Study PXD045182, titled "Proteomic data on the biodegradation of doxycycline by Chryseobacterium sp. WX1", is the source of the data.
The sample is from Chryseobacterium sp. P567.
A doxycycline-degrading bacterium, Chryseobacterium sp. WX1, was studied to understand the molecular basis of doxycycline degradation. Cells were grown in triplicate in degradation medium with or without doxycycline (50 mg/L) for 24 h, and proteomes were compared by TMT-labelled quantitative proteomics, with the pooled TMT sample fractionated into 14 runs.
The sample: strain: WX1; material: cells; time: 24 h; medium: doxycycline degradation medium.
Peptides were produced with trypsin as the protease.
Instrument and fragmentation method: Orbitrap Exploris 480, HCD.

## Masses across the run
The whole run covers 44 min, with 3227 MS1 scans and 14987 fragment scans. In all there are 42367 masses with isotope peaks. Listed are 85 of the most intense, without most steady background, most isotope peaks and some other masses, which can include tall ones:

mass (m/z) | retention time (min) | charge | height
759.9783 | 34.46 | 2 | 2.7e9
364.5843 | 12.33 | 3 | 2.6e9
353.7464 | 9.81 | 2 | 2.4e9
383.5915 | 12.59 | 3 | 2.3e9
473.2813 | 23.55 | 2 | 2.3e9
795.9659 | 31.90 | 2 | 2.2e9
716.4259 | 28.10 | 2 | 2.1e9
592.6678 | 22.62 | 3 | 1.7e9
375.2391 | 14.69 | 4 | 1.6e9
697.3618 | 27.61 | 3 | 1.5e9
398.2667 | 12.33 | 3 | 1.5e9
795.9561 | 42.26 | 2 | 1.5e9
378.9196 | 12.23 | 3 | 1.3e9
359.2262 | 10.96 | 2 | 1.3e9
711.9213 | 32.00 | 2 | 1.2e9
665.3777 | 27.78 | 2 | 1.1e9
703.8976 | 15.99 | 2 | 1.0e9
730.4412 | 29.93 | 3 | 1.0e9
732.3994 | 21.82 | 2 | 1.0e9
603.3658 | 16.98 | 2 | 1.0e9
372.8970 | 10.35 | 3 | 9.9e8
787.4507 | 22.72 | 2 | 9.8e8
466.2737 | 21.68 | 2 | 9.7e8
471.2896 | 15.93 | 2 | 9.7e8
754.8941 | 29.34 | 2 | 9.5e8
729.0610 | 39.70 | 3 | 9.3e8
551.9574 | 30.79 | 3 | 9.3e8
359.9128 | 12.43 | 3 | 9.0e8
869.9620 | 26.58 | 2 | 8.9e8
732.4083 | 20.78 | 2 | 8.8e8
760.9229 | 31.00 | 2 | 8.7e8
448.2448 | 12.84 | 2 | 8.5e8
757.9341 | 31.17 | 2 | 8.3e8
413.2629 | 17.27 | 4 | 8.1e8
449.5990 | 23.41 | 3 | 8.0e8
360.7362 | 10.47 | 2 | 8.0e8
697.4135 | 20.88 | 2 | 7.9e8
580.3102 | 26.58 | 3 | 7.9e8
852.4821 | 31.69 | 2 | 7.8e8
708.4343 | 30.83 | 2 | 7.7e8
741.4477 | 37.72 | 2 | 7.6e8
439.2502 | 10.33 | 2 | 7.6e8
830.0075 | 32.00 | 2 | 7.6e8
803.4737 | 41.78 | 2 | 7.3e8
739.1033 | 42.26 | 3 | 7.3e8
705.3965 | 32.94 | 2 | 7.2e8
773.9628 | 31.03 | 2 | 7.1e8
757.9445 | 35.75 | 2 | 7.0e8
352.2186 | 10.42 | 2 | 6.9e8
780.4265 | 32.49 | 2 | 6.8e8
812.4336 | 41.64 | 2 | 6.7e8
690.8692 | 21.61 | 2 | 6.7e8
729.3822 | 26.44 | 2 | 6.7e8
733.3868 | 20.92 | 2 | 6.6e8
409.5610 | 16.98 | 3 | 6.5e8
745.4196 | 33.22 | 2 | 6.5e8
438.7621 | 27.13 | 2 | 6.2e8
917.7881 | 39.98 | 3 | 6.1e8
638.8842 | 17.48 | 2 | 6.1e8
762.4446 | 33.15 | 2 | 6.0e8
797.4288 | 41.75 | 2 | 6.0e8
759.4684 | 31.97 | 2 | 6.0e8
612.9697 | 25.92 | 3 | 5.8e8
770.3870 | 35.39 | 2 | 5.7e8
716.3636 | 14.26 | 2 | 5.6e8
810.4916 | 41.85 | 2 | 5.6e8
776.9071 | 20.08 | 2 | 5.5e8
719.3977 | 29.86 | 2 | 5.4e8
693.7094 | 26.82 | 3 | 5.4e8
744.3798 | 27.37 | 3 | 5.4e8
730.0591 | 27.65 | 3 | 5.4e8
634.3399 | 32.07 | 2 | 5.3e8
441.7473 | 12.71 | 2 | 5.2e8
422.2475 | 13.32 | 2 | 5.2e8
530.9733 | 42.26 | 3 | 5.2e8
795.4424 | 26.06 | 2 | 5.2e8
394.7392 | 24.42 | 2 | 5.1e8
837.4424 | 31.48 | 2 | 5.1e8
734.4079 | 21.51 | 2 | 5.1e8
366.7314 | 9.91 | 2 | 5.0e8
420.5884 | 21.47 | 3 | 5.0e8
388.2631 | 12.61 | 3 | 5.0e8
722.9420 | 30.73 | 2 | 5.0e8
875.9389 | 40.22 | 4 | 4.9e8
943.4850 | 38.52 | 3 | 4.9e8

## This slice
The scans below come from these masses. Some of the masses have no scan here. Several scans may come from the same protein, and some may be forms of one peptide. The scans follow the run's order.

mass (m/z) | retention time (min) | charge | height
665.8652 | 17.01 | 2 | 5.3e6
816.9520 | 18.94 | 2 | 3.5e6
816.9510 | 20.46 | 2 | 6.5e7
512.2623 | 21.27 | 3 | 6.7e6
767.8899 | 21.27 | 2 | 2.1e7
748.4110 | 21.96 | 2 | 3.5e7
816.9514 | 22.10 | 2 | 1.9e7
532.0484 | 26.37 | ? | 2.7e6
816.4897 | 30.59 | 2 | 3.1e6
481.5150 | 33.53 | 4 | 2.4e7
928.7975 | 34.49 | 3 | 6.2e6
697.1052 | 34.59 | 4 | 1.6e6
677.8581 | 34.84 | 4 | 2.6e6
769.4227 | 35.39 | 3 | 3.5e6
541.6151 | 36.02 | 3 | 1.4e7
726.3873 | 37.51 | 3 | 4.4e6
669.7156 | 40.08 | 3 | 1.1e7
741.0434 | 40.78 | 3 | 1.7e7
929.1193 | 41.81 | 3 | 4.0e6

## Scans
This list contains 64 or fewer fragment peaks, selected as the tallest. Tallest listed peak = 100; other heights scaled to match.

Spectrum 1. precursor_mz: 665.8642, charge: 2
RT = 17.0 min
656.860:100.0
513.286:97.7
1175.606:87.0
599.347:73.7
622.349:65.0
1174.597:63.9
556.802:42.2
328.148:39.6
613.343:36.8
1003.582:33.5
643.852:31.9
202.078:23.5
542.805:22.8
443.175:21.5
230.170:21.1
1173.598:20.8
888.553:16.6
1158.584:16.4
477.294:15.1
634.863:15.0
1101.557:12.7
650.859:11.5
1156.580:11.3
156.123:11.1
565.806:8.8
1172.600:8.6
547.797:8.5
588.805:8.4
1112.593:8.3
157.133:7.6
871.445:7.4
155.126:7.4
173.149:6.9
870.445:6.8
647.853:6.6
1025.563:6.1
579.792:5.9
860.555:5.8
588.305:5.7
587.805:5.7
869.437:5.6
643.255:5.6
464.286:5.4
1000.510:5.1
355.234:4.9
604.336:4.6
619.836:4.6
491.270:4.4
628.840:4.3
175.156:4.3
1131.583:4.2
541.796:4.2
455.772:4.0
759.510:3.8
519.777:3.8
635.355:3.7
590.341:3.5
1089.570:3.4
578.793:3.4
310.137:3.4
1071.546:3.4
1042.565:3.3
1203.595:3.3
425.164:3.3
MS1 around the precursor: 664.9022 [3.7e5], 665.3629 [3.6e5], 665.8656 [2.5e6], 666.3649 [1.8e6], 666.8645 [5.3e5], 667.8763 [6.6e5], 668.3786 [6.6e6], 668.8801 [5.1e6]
Marked peaks:
443.175,y_4
643.255,y_6
1000.510,y_7
759.510,b_3
888.553,b_4
1025.563,b_5
513.286,b_5^2
1112.593,b_6
556.802,b_6^2
613.343,b_7^2
425.164,y_4-18
547.797,b_6-18^2
604.336,b_7-18^2
860.555,a_4
656.860,precursor-18^2
230.170,whole tag
Suggested sequence: [TMT6plex]-TK[TMT6plex]AEDSLS with a sodium ion in place of a proton (+21.982 Da); the site is not settled 0.90
Source protein: YtxH domain-containing protein (EG352_04570, A0A1Z3W0W3, Chryseobacterium indologenes)

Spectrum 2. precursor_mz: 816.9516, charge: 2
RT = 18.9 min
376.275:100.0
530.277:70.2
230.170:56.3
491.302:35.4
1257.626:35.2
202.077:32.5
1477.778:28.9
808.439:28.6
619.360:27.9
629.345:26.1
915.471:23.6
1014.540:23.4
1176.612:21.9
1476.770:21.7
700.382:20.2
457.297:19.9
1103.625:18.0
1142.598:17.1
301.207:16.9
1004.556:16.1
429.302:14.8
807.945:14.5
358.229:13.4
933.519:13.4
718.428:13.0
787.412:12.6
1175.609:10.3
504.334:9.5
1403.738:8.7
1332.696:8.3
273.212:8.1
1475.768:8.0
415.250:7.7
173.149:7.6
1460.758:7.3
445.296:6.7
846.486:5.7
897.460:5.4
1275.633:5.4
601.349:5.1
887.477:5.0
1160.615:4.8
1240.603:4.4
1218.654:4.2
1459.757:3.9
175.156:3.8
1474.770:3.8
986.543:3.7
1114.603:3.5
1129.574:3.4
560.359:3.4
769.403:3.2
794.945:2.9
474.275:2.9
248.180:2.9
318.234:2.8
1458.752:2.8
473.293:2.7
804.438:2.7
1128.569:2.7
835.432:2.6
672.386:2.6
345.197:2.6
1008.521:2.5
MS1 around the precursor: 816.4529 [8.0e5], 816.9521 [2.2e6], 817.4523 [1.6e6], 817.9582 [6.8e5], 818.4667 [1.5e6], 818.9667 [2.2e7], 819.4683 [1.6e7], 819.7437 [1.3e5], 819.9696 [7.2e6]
Marked peaks:
376.275,y_1
491.302,y_2
619.360,y_3
718.428,y_4
846.486,y_5
933.519,y_6
1004.556,y_7
1103.625,y_8
1218.654,y_9
1332.696,y_10
301.207,b_1
415.250,b_2
530.277,b_3
629.345,b_4
700.382,b_5
787.412,b_6
915.471,b_7
1014.540,b_8
1142.598,b_9
1257.626,b_10
473.293,y_2-18
474.275,y_2-17
601.349,y_3-18
986.543,y_7-18
769.403,b_6-18
897.460,b_7-18
1240.603,b_10-17
273.212,a_1
672.386,a_5
887.477,a_7
1114.603,a_9
807.945,precursor-18^2
808.439,precursor-17^2
230.170,whole tag
Suggested sequence: [TMT6plex]-ANDVASQVQN[Deamidated]K[TMT6plex] 0.99
Source protein: YtxH domain-containing protein (EG352_04570, A0A1Z3W0W3, Chryseobacterium indologenes)

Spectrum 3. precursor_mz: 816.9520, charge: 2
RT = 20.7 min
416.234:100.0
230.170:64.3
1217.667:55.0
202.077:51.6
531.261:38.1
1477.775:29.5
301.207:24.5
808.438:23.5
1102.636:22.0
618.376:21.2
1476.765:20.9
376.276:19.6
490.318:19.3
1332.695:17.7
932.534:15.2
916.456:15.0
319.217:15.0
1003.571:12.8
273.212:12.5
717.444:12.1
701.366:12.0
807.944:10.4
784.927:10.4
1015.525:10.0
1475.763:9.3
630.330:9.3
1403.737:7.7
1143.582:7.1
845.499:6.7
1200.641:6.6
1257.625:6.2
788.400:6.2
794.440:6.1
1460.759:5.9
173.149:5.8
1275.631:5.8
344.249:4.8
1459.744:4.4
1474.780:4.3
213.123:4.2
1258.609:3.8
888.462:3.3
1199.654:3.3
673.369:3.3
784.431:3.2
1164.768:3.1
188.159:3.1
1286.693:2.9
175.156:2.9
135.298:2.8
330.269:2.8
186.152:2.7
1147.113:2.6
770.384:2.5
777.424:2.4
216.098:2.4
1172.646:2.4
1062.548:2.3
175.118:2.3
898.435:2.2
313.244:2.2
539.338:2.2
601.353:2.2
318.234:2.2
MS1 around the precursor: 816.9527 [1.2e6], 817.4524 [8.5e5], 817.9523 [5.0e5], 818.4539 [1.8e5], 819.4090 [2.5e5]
The same precursor as scan 2, but 2 min later. A modification may sit on another residue here, which would move the fragments between the two sites. Shared peaks include that scan's b_1, b_10, y_1 and y_10.
Marked peaks:
376.276,y_1
490.318,y_2
618.376,y_3
717.444,y_4
845.499,y_5
932.534,y_6
1003.571,y_7
1102.636,y_8
1217.667,y_9
1332.695,y_10
301.207,b_1
416.234,b_2
531.261,b_3
630.330,b_4
701.366,b_5
788.400,b_6
916.456,b_7
1015.525,b_8
1143.582,b_9
1257.625,b_10
601.353,y_3-17
1199.654,y_9-18
1200.641,y_9-17
770.384,b_6-18
273.212,a_1
673.369,a_5
888.462,a_7
807.944,precursor-18^2
808.438,precursor-17^2
216.098,SQ internal
230.170,whole tag
Suggested sequence: [TMT6plex]-AN[Deamidated]DVASQVQNK[TMT6plex] 0.99
Source protein: YtxH domain-containing protein (EG352_04570, A0A1Z3W0W3, Chryseobacterium indologenes)

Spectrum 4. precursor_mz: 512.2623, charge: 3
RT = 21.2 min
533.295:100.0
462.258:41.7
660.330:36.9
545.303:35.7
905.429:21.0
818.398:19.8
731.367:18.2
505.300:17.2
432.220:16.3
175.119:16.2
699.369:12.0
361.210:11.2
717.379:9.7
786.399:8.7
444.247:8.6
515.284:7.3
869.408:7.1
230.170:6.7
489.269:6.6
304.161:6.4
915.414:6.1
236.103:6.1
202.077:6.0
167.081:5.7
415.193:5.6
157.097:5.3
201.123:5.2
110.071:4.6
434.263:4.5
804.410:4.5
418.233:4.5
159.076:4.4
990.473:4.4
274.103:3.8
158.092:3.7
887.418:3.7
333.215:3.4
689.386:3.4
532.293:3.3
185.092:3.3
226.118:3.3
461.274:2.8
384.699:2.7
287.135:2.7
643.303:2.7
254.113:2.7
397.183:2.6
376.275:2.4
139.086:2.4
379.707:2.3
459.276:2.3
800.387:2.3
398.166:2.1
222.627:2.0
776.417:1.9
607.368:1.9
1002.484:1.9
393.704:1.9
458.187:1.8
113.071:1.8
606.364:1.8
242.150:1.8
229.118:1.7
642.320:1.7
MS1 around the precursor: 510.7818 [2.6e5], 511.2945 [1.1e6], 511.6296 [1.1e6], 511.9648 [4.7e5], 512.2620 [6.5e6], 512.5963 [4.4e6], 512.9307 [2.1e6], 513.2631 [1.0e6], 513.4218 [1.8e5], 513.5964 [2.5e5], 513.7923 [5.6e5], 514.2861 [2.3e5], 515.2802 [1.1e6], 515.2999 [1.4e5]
Marked peaks:
175.119,y_1
304.161,y_2
432.220,y_3
545.303,y_4
660.330,y_5
731.367,y_6
818.398,y_7
905.429,y_8
1002.484,y_9
361.210,b_1
462.258,b_2
533.295,b_3
717.379,b_5
804.410,b_6
990.473,b_8
158.092,y_1-17
287.135,y_2-17
415.193,y_3-17
642.320,y_5-18
643.303,y_5-17
800.387,y_7-18
887.418,y_8-18
444.247,b_2-18
515.284,b_3-18
699.369,b_5-18
786.399,b_6-18
333.215,a_1
434.263,a_2
505.300,a_3
689.386,a_5
776.417,a_6
157.097,PS-28 internal
159.076,SA internal
167.081,PS-18 internal
185.092,PS internal
201.123,DL-28 internal
229.118,DL internal
242.150,LQ internal
274.103,SAD internal
458.187,PSSAD internal
230.170,whole tag
Suggested sequence: [TMT6plex]-MTAPSSADLQER 0.99
Source protein: Iron-containing alcohol dehydrogenase (EU348_09480, A0A411DM07, Chryseobacterium indologenes)

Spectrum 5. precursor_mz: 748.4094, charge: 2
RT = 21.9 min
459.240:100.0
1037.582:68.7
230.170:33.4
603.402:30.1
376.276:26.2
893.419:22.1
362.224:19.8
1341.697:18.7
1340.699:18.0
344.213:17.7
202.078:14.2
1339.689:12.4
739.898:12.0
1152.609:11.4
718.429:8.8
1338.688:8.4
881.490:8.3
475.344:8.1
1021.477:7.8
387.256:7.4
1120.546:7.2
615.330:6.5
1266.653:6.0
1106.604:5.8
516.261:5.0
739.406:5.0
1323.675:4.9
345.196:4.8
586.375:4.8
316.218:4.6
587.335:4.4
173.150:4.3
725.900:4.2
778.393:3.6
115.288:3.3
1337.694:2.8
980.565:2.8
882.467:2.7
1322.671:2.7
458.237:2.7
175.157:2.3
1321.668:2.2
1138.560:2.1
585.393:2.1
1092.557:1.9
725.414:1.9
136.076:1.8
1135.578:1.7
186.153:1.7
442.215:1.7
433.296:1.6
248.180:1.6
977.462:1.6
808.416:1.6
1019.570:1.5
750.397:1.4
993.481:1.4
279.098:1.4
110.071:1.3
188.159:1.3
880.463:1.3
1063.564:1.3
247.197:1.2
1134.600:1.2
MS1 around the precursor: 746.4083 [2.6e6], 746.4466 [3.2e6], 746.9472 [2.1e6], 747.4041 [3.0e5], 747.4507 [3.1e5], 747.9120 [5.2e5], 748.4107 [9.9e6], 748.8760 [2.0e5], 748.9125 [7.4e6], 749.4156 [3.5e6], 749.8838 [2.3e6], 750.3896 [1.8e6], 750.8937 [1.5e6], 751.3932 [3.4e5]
Marked peaks:
376.276,y_1
475.344,y_2
603.402,y_3
718.429,y_4
881.490,y_5
980.565,y_6
1037.582,y_7
1152.609,y_8
344.213,b_1
459.240,b_2
516.261,b_3
615.330,b_4
778.393,b_5
893.419,b_6
1021.477,b_7
1120.546,b_8
585.393,y_3-18
586.375,y_3-17
1019.570,y_7-18
1134.600,y_8-18
1135.578,y_8-17
442.215,b_2-17
316.218,a_1
587.335,a_4
750.397,a_5
993.481,a_7
1092.557,a_8
739.406,precursor-18^2
739.898,precursor-17^2
279.098,YD internal
136.076,imm Y
230.170,whole tag
Suggested sequence: [TMT6plex]-NN[Deamidated]GVYDQVK[TMT6plex] 0.99
Source protein: Iron-containing alcohol dehydrogenase (EU348_09480, A0A411DM07, Chryseobacterium indologenes)

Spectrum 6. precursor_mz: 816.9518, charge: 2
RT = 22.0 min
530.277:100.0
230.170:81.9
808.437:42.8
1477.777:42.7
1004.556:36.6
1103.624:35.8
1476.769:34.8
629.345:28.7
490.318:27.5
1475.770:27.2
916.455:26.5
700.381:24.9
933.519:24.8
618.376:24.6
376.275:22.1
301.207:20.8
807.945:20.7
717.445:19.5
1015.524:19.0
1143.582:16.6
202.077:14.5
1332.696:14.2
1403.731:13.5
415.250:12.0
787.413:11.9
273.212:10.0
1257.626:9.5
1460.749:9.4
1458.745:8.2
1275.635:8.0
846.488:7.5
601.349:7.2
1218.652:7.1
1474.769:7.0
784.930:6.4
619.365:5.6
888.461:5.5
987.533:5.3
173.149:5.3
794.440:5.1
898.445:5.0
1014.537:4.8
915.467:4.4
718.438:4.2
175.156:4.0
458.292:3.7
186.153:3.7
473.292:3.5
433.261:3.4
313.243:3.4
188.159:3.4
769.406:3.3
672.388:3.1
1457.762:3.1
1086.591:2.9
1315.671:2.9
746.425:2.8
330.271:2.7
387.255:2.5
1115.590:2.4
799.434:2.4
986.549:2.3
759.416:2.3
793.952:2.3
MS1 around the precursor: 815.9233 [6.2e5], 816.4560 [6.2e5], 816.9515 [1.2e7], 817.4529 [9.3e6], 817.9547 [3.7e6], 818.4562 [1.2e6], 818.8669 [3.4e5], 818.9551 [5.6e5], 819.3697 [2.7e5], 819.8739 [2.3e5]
Same precursor as scan 3. A modification may sit on another residue here, which would move the fragments between the two sites. Shared peaks include scan 3's b_8, b_9, b_10, y_1, y_2, y_3, y_4 and y_10.
Marked peaks:
376.275,y_1
490.318,y_2
618.376,y_3
717.445,y_4
846.488,y_5
933.519,y_6
1004.556,y_7
1103.624,y_8
1218.652,y_9
1332.696,y_10
301.207,b_1
415.250,b_2
530.277,b_3
629.345,b_4
700.381,b_5
787.413,b_6
916.455,b_7
1015.524,b_8
1143.582,b_9
1257.626,b_10
473.292,y_2-17
601.349,y_3-17
986.549,y_7-18
987.533,y_7-17
1086.591,y_8-17
1315.671,y_10-17
769.406,b_6-18
898.445,b_7-18
273.212,a_1
387.255,a_2
672.388,a_5
759.416,a_6
888.461,a_7
1115.590,a_9
807.945,precursor-18^2
808.437,precursor-17^2
230.170,whole tag
Suggested sequence: [TMT6plex]-ANDVASQ[Deamidated]VQNK[TMT6plex] 0.99
Source protein: YtxH domain-containing protein (EG352_04570, A0A1Z3W0W3, Chryseobacterium indologenes)

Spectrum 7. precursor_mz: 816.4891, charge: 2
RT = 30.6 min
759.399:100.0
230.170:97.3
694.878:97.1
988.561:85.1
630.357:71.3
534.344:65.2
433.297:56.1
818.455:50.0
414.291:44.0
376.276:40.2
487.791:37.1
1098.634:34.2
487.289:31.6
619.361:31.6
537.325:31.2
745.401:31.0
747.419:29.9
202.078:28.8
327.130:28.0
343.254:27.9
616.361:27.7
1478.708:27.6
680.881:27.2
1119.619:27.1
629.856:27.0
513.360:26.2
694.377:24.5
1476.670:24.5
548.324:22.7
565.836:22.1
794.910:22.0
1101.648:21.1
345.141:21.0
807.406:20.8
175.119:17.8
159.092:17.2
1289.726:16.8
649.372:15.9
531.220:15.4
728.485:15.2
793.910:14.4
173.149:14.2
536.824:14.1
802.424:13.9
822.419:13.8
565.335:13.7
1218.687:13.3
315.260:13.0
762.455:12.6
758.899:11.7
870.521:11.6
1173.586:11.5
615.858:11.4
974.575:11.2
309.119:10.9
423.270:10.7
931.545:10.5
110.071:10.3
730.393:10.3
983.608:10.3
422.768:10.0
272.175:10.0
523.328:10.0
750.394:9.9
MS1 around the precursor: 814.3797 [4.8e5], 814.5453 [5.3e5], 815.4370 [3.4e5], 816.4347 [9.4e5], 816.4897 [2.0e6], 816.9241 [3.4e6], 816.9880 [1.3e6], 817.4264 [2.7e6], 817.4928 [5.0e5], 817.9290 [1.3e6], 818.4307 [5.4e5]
Marked peaks:
376.276,y_1
534.344,y_3
649.372,y_4
762.455,y_5
1119.619,y_10
1218.687,y_11
1289.726,y_12
343.254,b_1
414.291,b_2
513.360,b_3
870.521,b_8
983.608,b_9
1098.634,b_10
315.260,a_1
230.170,whole tag
Suggested sequence: [TMT6plex]-LAVGGGSVIDGTK[TMT6plex] 0.98
Source protein: Iron-containing alcohol dehydrogenase (EU348_09480, A0A411DM07, Chryseobacterium indologenes)

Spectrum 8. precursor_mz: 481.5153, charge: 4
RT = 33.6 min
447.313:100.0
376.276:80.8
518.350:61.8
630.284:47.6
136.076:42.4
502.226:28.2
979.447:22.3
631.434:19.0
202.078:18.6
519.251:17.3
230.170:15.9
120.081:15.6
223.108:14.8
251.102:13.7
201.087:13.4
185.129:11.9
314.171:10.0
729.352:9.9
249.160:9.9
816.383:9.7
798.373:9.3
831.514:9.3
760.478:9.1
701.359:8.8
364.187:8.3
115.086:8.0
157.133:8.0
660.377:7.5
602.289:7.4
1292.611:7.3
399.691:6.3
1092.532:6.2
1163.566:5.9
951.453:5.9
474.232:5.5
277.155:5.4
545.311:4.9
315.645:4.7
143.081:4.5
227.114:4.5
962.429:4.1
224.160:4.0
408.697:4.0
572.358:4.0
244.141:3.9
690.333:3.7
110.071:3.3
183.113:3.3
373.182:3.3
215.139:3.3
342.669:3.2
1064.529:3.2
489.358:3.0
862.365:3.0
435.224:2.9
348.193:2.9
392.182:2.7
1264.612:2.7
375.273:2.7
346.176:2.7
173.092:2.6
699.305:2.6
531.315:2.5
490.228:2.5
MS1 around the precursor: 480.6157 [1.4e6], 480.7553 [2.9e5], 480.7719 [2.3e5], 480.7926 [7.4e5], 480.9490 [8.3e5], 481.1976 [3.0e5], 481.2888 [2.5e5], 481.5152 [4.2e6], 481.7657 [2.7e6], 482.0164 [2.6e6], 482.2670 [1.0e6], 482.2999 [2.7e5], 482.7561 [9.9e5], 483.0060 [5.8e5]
Marked peaks:
376.276,y_1
447.313,y_2
224.160,y_2^2
518.350,y_3
631.434,y_4
760.478,y_5
831.514,y_6
244.141,b_2
373.182,b_3
502.226,b_4
630.284,b_5
315.645,b_5^2
729.352,b_6
816.383,b_7
408.697,b_7^2
979.447,b_8
490.228,b_8^2
1092.532,b_9
1163.566,b_10
1292.611,b_11
227.114,b_2-17
798.373,b_7-18
399.691,b_7-18^2
962.429,b_8-17
474.232,a_4
602.289,a_5
701.359,a_6
951.453,a_8
1264.612,a_11
115.086,AA-28 internal
143.081,AA internal
157.133,LA-28 internal
173.092,AE-28 internal
185.129,LA internal
201.087,AE internal
223.108,SY-28 internal
249.160,YL-28 internal
251.102,SY internal
277.155,YL internal
314.171,LAE internal
346.176,SYL-18 internal
348.193,YLA internal
364.187,SYL internal
435.224,SYLA internal
136.076,imm Y
230.170,whole tag
Suggested sequence: SREEQVSYLAELAAK[TMT6plex] 0.99
Source protein: Enolase (eno, A0AAD0YXQ1, Chryseobacterium indologenes)

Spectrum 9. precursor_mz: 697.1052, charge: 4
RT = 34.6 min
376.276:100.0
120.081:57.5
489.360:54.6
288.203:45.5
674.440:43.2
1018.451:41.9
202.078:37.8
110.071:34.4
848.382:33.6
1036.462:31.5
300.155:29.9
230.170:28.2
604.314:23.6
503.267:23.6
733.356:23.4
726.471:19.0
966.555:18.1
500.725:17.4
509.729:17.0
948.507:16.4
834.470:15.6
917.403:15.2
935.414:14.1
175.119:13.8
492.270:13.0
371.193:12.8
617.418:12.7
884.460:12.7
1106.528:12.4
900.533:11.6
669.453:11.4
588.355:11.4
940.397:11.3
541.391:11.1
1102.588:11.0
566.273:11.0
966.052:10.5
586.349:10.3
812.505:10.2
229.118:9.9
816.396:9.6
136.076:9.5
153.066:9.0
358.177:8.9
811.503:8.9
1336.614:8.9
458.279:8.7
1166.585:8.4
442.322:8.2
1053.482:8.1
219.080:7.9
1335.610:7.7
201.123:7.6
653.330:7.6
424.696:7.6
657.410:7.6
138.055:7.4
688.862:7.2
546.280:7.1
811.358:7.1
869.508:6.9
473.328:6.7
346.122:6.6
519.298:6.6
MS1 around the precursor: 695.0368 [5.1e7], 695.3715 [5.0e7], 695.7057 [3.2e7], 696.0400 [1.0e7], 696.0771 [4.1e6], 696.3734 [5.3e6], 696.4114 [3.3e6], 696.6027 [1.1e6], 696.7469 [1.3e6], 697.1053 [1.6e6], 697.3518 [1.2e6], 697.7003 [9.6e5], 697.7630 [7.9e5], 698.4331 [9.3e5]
Marked peaks:
376.276,y_1
489.360,y_2
617.418,y_3
674.440,y_4
834.470,y_5
948.507,y_6
1166.585,y_8
503.267,b_3
604.314,b_4
733.356,b_5
848.382,b_6
935.414,b_7
1036.462,b_8
1335.610,b_11
657.410,y_4-17
1102.588,y_8-64
917.403,b_7-18
1018.451,b_8-18
201.123,DL-28 internal
219.080,AM[Oxidation] internal
229.118,DL internal
300.155,IAD internal
346.122,TED internal
371.193,ADLA internal
230.170,whole tag
1336.614,b_11 M+1
Suggested sequence: [TMT6plex]-SGETEDSTIADLAVAM[Oxidation]NC[Carbamidomethyl]GQIK[TMT6plex] as its M+1 isotope 0.90
Source protein: a variant or close relative of Enolase (eno, A0AAD0YXQ1, Chryseobacterium indologenes)

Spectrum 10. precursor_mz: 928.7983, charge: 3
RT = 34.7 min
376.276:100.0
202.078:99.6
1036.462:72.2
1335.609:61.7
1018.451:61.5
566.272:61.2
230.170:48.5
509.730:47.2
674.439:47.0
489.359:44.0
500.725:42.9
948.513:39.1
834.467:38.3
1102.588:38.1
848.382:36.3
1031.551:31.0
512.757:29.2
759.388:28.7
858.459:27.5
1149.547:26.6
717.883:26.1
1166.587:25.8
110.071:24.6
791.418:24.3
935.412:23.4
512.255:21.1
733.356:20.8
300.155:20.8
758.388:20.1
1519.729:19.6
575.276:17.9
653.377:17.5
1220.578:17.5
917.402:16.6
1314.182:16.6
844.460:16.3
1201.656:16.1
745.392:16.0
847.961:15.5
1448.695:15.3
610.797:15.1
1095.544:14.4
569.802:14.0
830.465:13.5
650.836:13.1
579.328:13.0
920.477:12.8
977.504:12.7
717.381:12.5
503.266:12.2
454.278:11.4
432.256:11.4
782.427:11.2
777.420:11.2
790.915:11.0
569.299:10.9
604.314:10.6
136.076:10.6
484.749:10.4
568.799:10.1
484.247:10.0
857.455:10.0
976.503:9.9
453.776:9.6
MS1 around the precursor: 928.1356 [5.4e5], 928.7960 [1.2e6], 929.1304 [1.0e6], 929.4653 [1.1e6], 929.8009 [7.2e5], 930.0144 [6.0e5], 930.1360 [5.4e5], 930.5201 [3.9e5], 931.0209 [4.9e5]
Marked peaks:
376.276,y_1
489.359,y_2
674.439,y_4
834.467,y_5
948.513,y_6
1095.544,y_7
1166.587,y_8
503.266,b_3
604.314,b_4
733.356,b_5
848.382,b_6
935.412,b_7
1036.462,b_8
1149.547,b_9
1220.578,b_10
1335.609,b_11
1448.695,b_12
1519.729,b_13
1031.551,y_7-64
1102.588,y_8-64
1201.656,y_9-64
917.402,b_7-18
1018.451,b_8-18
300.155,IAD internal
230.170,whole tag
Suggested sequence: [TMT6plex]-SGETEDSTIADLAVAM[Oxidation]NC[Carbamidomethyl]GQIK[TMT6plex] 0.99
Source protein: a variant or close relative of Enolase (eno, A0AAD0YXQ1, Chryseobacterium indologenes)

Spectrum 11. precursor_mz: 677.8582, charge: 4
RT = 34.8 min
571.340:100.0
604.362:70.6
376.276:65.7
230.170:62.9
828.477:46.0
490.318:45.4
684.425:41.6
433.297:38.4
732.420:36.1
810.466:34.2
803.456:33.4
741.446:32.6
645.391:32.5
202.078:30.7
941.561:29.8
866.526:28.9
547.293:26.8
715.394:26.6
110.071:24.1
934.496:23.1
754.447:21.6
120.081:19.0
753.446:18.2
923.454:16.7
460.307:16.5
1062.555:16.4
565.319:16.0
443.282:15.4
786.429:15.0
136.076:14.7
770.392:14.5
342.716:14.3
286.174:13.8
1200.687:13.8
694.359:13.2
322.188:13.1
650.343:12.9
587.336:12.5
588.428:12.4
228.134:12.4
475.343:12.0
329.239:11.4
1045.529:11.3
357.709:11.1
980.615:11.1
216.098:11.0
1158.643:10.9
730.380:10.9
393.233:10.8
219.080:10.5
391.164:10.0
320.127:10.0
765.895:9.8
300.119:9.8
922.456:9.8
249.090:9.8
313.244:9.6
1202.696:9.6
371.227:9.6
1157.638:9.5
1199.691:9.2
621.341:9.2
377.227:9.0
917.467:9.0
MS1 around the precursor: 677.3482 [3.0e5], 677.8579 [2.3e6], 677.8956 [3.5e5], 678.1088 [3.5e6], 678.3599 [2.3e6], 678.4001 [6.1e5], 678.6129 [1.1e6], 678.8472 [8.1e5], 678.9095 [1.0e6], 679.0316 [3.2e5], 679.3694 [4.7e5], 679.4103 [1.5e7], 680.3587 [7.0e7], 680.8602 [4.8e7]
Marked peaks:
376.276,y_1
490.318,y_2
604.362,y_3
732.420,y_4
803.456,y_5
934.496,y_6
1062.555,y_7
329.239,b_1
443.282,b_2
571.340,b_3
684.425,b_4
741.446,b_5
828.477,b_6
941.561,b_7
1157.638,b_9
587.336,y_3-17
715.394,y_4-17
786.429,y_5-17
917.467,y_6-17
1045.529,y_7-17
810.466,b_6-18
219.080,M[Oxidation]A internal
228.134,VQ internal
249.090,TM[Oxidation] internal
320.127,TM[Oxidation]A internal
371.227,IGSL internal
391.164,TM[Oxidation]AA internal
230.170,whole tag
1158.643,b_9 M+1
Suggested sequence: [TMT6plex]-VNQIGSLSETM[Oxidation]AAVQMAQNNK[TMT6plex] 0.99
Source protein: Enolase (eno, A0AAD0YXQ1, Chryseobacterium indologenes)

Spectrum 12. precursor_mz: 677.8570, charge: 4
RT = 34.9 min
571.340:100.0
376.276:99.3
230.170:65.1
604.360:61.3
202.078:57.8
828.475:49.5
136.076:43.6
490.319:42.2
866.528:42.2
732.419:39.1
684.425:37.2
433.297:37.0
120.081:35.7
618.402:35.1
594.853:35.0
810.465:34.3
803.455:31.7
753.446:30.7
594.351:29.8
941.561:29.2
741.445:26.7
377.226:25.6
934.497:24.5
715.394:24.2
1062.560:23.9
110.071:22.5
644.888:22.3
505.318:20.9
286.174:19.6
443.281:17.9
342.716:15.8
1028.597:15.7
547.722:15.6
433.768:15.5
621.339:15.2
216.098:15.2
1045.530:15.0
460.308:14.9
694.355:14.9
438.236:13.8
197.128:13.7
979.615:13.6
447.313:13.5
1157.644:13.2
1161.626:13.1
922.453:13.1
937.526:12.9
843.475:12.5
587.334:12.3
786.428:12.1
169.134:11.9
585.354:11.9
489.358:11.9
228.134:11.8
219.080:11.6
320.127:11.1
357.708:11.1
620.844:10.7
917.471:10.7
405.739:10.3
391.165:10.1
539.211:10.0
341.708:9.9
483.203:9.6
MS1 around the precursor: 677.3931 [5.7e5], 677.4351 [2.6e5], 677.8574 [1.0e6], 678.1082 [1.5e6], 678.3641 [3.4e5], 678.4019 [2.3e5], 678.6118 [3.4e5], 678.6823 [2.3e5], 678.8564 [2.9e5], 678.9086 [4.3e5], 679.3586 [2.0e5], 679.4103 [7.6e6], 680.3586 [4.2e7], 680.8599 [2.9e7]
Same precursor as scan 11 and at about the same time. Shared peaks include that scan's b_9, y_1, y_2, y_3, y_4, y_5, y_6 and y_7.
Marked peaks:
376.276,y_1
490.319,y_2
604.360,y_3
732.419,y_4
803.455,y_5
934.497,y_6
1062.560,y_7
1161.626,y_8
443.281,b_2
571.340,b_3
684.425,b_4
741.445,b_5
828.475,b_6
941.561,b_7
1028.597,b_8
1157.644,b_9
587.334,y_3-17
715.394,y_4-17
786.428,y_5-17
917.471,y_6-17
1045.530,y_7-17
810.465,b_6-18
219.080,M[Oxidation]A internal
228.134,VQ internal
320.127,TM[Oxidation]A internal
391.165,TM[Oxidation]AA internal
230.170,whole tag
Suggested sequence: [TMT6plex]-VNQIGSLSETM[Oxidation]AAVQMAQNNK[TMT6plex] 0.99
Source protein: Enolase (eno, A0AAD0YXQ1, Chryseobacterium indologenes)

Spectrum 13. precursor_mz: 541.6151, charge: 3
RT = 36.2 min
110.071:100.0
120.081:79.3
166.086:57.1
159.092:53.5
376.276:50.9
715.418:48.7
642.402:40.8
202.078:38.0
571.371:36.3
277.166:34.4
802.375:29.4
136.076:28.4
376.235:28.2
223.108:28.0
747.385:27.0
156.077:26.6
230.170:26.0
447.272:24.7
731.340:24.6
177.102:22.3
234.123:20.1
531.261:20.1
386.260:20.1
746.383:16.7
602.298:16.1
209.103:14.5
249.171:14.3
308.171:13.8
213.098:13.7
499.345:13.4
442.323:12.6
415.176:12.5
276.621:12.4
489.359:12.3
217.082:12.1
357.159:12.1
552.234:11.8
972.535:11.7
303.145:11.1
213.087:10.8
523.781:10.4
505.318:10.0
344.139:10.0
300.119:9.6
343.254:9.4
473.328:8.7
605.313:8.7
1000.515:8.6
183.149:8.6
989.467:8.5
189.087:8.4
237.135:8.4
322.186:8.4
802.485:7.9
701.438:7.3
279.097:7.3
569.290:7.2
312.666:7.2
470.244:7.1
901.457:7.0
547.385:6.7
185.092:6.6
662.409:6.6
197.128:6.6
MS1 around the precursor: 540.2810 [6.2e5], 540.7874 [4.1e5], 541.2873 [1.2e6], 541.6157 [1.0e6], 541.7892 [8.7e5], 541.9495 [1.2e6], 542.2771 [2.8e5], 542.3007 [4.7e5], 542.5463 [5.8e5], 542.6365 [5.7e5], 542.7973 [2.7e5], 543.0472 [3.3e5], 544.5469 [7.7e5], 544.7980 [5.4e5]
Marked peaks:
156.077,y_1
213.098,y_2
344.139,y_3
415.176,y_4
552.234,y_5
276.621,y_5^2
386.260,b_2
499.345,b_3
715.418,b_5
972.535,b_7
308.171,AVH internal
110.071,imm H
159.092,imm W
230.170,whole tag
Suggested sequence: [TMT6plex]-GVITDWAVHAMGH 0.99
Source protein: Iron-containing alcohol dehydrogenase (EU348_09480, A0A411DM07, Chryseobacterium indologenes)

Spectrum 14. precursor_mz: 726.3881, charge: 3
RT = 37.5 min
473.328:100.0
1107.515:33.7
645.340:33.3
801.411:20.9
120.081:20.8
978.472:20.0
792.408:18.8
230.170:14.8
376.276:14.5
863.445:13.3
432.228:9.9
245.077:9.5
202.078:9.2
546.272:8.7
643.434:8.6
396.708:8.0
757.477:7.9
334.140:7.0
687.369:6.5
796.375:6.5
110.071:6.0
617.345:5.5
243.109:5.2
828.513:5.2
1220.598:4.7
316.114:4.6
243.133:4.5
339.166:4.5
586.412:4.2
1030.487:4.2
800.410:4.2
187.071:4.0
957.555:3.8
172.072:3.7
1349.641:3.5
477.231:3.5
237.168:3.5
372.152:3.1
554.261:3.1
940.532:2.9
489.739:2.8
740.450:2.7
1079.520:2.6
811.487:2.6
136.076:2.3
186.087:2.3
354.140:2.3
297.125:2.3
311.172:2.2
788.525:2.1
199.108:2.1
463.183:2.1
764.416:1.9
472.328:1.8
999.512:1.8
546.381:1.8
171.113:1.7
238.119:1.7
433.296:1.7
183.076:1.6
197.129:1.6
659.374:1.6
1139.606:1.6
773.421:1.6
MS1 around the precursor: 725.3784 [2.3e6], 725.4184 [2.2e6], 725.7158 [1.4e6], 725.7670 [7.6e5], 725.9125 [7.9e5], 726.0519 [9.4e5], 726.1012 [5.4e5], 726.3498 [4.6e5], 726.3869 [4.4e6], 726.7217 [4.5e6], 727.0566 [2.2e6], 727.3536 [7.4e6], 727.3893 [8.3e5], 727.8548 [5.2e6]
Marked peaks:
376.276,y_1
473.328,y_2
237.168,y_2^2
586.412,y_3
643.434,y_4
757.477,y_5
828.513,y_6
957.555,y_7
432.228,b_2
546.272,b_3
645.340,b_4
792.408,b_5
863.445,b_6
978.472,b_7
1107.515,b_8
1220.598,b_9
1349.641,b_10
740.450,y_5-17
811.487,y_6-17
940.532,y_7-17
617.345,a_4
764.416,a_5
1079.520,a_8
171.113,GI internal
172.072,NG internal
186.087,AN internal
187.071,AD internal
243.109,ANG internal
243.133,EI internal
245.077,DE internal
316.114,ADE internal
334.140,FAD internal
372.152,EANG internal
463.183,FADE internal
120.081,imm F
230.170,whole tag
Suggested sequence: [TMT6plex]-SDNVFADEIEANGIPK[TMT6plex] 0.99
Source protein: Alkaline phosphatase family protein (EU348_18275, A0A411DU18, Chryseobacterium indologenes)

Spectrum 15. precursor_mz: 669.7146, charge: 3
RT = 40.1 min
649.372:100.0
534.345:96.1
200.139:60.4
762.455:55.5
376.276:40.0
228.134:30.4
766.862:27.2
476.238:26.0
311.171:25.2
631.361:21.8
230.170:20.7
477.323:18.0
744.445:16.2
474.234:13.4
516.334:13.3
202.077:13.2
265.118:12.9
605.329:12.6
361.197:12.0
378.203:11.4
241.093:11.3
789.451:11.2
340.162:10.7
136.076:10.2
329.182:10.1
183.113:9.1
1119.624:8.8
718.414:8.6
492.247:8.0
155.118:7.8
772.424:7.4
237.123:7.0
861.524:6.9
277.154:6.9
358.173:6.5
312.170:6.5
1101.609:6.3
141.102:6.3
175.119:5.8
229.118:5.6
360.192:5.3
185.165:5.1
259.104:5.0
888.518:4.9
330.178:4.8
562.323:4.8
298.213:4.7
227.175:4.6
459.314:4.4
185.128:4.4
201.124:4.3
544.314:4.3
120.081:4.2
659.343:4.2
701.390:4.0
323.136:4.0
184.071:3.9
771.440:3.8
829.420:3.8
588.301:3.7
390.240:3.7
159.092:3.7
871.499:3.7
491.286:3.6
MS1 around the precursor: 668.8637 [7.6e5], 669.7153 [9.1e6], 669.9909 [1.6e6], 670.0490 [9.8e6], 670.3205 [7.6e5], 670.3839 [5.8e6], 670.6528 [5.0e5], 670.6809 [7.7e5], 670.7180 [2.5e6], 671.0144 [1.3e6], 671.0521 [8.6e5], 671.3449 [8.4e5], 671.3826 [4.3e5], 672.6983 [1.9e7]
Relative to scan 7, the neutral mass is about 375.16 Da heavier. Recurring here: that scan's y_1, y_3, y_4, y_5 and y_10. Shifted by that mass: scan 7's b_1 to 718.414 (b_6 here), b_2 to 789.451 (b_7 here), b_3 to 888.518 (b_8 here).
Marked peaks:
376.276,y_1
477.323,y_2
534.345,y_3
649.372,y_4
762.455,y_5
861.524,y_6
1119.624,y_10
228.134,b_2
329.182,b_3
492.247,b_4
605.329,b_5
718.414,b_6
789.451,b_7
888.518,b_8
459.314,y_2-18
516.334,y_3-18
631.361,y_4-18
744.445,y_5-18
1101.609,y_10-18
311.171,b_3-18
474.234,b_4-18
588.301,b_5-17
701.390,b_6-17
771.440,b_7-18
772.424,b_7-17
871.499,b_8-17
200.139,a_2
185.128,LA internal
201.124,ID-28 internal
227.175,LL internal
229.118,ID internal
237.123,TY-28 internal
259.104,GGGS internal
265.118,TY internal
277.154,YL internal
298.213,LLA internal
360.192,ITY-18 internal
378.203,ITY internal
390.240,YLL internal
491.286,ITYL internal
136.076,imm Y
230.170,whole tag
Suggested sequence: NITYLLAVGGGSVIDGTK[TMT6plex] 0.99
Source protein: Iron-containing alcohol dehydrogenase (EU348_09480, A0A411DM07, Chryseobacterium indologenes)

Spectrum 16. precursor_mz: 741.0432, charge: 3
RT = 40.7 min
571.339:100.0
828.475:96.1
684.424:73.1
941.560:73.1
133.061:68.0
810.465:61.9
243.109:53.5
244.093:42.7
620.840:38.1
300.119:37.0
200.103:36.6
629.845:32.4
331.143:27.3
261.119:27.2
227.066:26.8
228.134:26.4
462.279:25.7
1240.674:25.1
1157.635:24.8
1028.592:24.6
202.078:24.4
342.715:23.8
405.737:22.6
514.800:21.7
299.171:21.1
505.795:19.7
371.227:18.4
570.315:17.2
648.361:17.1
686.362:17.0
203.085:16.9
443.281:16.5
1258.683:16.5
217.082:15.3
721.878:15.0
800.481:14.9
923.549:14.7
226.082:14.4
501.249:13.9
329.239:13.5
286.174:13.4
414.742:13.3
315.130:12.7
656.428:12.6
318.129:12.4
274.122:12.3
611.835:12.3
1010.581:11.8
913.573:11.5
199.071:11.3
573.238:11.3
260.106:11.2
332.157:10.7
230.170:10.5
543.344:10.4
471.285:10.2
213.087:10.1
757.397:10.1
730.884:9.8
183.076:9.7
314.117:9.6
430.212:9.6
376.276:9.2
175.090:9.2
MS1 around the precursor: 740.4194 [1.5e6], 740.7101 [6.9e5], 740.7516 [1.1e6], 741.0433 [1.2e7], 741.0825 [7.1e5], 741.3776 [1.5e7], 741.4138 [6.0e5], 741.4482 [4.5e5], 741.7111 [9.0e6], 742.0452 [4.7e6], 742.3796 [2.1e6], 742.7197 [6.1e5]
Against scan 12, this peptide measures about 487.29 Da lighter. The peaks in common include that scan's b_2, b_3, b_4, b_6, b_7, b_8 and b_9.
Marked peaks:
133.061,y_1
261.119,y_2
332.157,y_3
329.239,b_1
443.281,b_2
571.339,b_3
684.424,b_4
828.475,b_6
941.560,b_7
1028.592,b_8
1157.635,b_9
1258.683,b_10
243.109,y_2-18
244.093,y_2-17
315.130,y_3-17
810.465,b_6-18
923.549,b_7-18
1010.581,b_8-18
1240.674,b_10-18
543.344,a_3
656.428,a_4
800.481,a_6
175.090,MA-28 internal
199.071,SE-18 internal
200.103,AQ internal
203.085,MA internal
217.082,SE internal
228.134,VQ internal
260.106,QM internal
274.122,MAA internal
299.171,QIG internal
300.119,SET-18 internal
318.129,SET internal
331.143,QMA internal
371.227,IGSL internal
430.212,AVQM internal
230.170,whole tag
Suggested sequence: [TMT6plex]-VNQIGSLSETMAAVQMAQN 0.99
Source protein: Enolase (eno, A0AAD0YXQ1, Chryseobacterium indologenes)

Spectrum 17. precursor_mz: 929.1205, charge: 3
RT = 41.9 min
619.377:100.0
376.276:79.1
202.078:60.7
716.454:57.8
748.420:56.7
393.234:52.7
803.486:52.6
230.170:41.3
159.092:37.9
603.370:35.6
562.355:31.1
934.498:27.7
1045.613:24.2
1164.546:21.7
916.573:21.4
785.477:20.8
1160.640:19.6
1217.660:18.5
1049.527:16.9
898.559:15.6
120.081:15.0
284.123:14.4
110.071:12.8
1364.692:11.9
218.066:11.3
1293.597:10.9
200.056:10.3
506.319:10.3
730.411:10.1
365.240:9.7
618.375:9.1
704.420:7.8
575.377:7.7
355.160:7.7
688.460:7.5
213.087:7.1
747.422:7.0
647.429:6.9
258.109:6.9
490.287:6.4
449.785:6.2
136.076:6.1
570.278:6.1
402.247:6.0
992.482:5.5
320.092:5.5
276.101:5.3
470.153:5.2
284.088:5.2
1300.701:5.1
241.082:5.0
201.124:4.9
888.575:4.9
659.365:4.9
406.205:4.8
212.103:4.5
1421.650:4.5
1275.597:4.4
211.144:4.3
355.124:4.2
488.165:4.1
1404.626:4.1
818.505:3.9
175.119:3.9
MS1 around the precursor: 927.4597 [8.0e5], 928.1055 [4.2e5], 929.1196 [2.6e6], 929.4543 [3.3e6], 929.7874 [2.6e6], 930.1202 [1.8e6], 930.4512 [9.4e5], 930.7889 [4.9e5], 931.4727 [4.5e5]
Marked peaks:
376.276,y_1
562.355,y_2
619.377,y_3
748.420,y_4
934.498,y_5
1049.527,y_6
1164.546,y_7
1293.597,y_8
1421.650,y_9
393.234,b_1
490.287,b_2
603.370,b_3
716.454,b_4
803.486,b_5
916.573,b_6
1045.613,b_7
1160.640,b_8
1217.660,b_9
1364.692,b_10
730.411,y_4-18
1404.626,y_9-17
785.477,b_5-18
898.559,b_6-18
1300.701,b_10-64
365.240,a_1
575.377,a_3
688.460,a_4
888.575,a_6
201.124,IS internal
211.144,PI internal
258.109,QE internal
276.101,M[Oxidation]Q internal
320.092,DGM[Oxidation] internal
488.165,QEDD internal
136.076,imm Y
159.092,imm W
230.170,whole tag
Suggested sequence: [TMT6plex]-YPIISIEDGM[Oxidation]QEDDWEGWK[TMT6plex] 0.99
Source protein: Enolase (eno, A0AAD0YXQ1, Chryseobacterium indologenes)

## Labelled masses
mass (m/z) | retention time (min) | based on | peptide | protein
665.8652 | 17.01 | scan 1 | [TMT6plex]-TK[TMT6plex]AEDSLS plus a sodium ion in place of a proton (+21.982 Da), site not determined | YtxH domain-containing protein (A0A1Z3W0W3)
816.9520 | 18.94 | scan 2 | [TMT6plex]-ANDVASQVQN[Deamidated]K[TMT6plex] | YtxH domain-containing protein (A0A1Z3W0W3)
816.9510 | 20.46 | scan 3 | [TMT6plex]-AN[Deamidated]DVASQVQNK[TMT6plex] | YtxH domain-containing protein (A0A1Z3W0W3)
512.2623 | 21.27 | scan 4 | [TMT6plex]-MTAPSSADLQER | Iron-containing alcohol dehydrogenase (A0A411DM07)
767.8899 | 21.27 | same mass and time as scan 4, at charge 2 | [TMT6plex]-MTAPSSADLQER | Iron-containing alcohol dehydrogenase (A0A411DM07)
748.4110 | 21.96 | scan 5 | [TMT6plex]-NN[Deamidated]GVYDQVK[TMT6plex] | Iron-containing alcohol dehydrogenase (A0A411DM07)
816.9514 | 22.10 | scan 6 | [TMT6plex]-ANDVASQ[Deamidated]VQNK[TMT6plex] | YtxH domain-containing protein (A0A1Z3W0W3)
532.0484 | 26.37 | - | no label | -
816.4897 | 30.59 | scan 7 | [TMT6plex]-LAVGGGSVIDGTK[TMT6plex] | Iron-containing alcohol dehydrogenase (A0A411DM07)
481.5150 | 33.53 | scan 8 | SREEQVSYLAELAAK[TMT6plex] | eno
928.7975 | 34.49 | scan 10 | [TMT6plex]-SGETEDSTIADLAVAM[Oxidation]NC[Carbamidomethyl]GQIK[TMT6plex] | a variant or close relative of eno
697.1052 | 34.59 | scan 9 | [TMT6plex]-SGETEDSTIADLAVAM[Oxidation]NC[Carbamidomethyl]GQIK[TMT6plex] as its M+1 isotope | a variant or close relative of eno
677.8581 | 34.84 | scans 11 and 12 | [TMT6plex]-VNQIGSLSETM[Oxidation]AAVQMAQNNK[TMT6plex] | eno
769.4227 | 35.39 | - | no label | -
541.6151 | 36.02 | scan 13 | [TMT6plex]-GVITDWAVHAMGH | Iron-containing alcohol dehydrogenase (A0A411DM07)
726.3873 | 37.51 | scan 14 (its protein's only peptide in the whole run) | [TMT6plex]-SDNVFADEIEANGIPK[TMT6plex] | Alkaline phosphatase family protein (A0A411DU18) (rests on one peptide)
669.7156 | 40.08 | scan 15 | NITYLLAVGGGSVIDGTK[TMT6plex] | Iron-containing alcohol dehydrogenase (A0A411DM07)
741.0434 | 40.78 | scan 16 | [TMT6plex]-VNQIGSLSETMAAVQMAQN | eno
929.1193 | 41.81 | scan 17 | [TMT6plex]-YPIISIEDGM[Oxidation]QEDDWEGWK[TMT6plex] | eno

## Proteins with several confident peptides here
- Scans 1, 2, 3 and 6: 2 peptides of YtxH domain-containing protein (EG352_04570, A0A1Z3W0W3, Chryseobacterium indologenes). These scans cover residues 55-65 and 71-78 of its 78 residues.
- Scans 4, 5, 7, 13 and 15: 5 peptides of Iron-containing alcohol dehydrogenase (EU348_09480, A0A411DM07, Chryseobacterium indologenes). These scans cover residues 43-51, 85-102, 203-214 and 258-270 of its 387 residues.
- Scans 8, 9, 10, 11, 12, 16 and 17: 5 peptides of Enolase (eno, A0AAD0YXQ1, Chryseobacterium indologenes) or of its close relatives.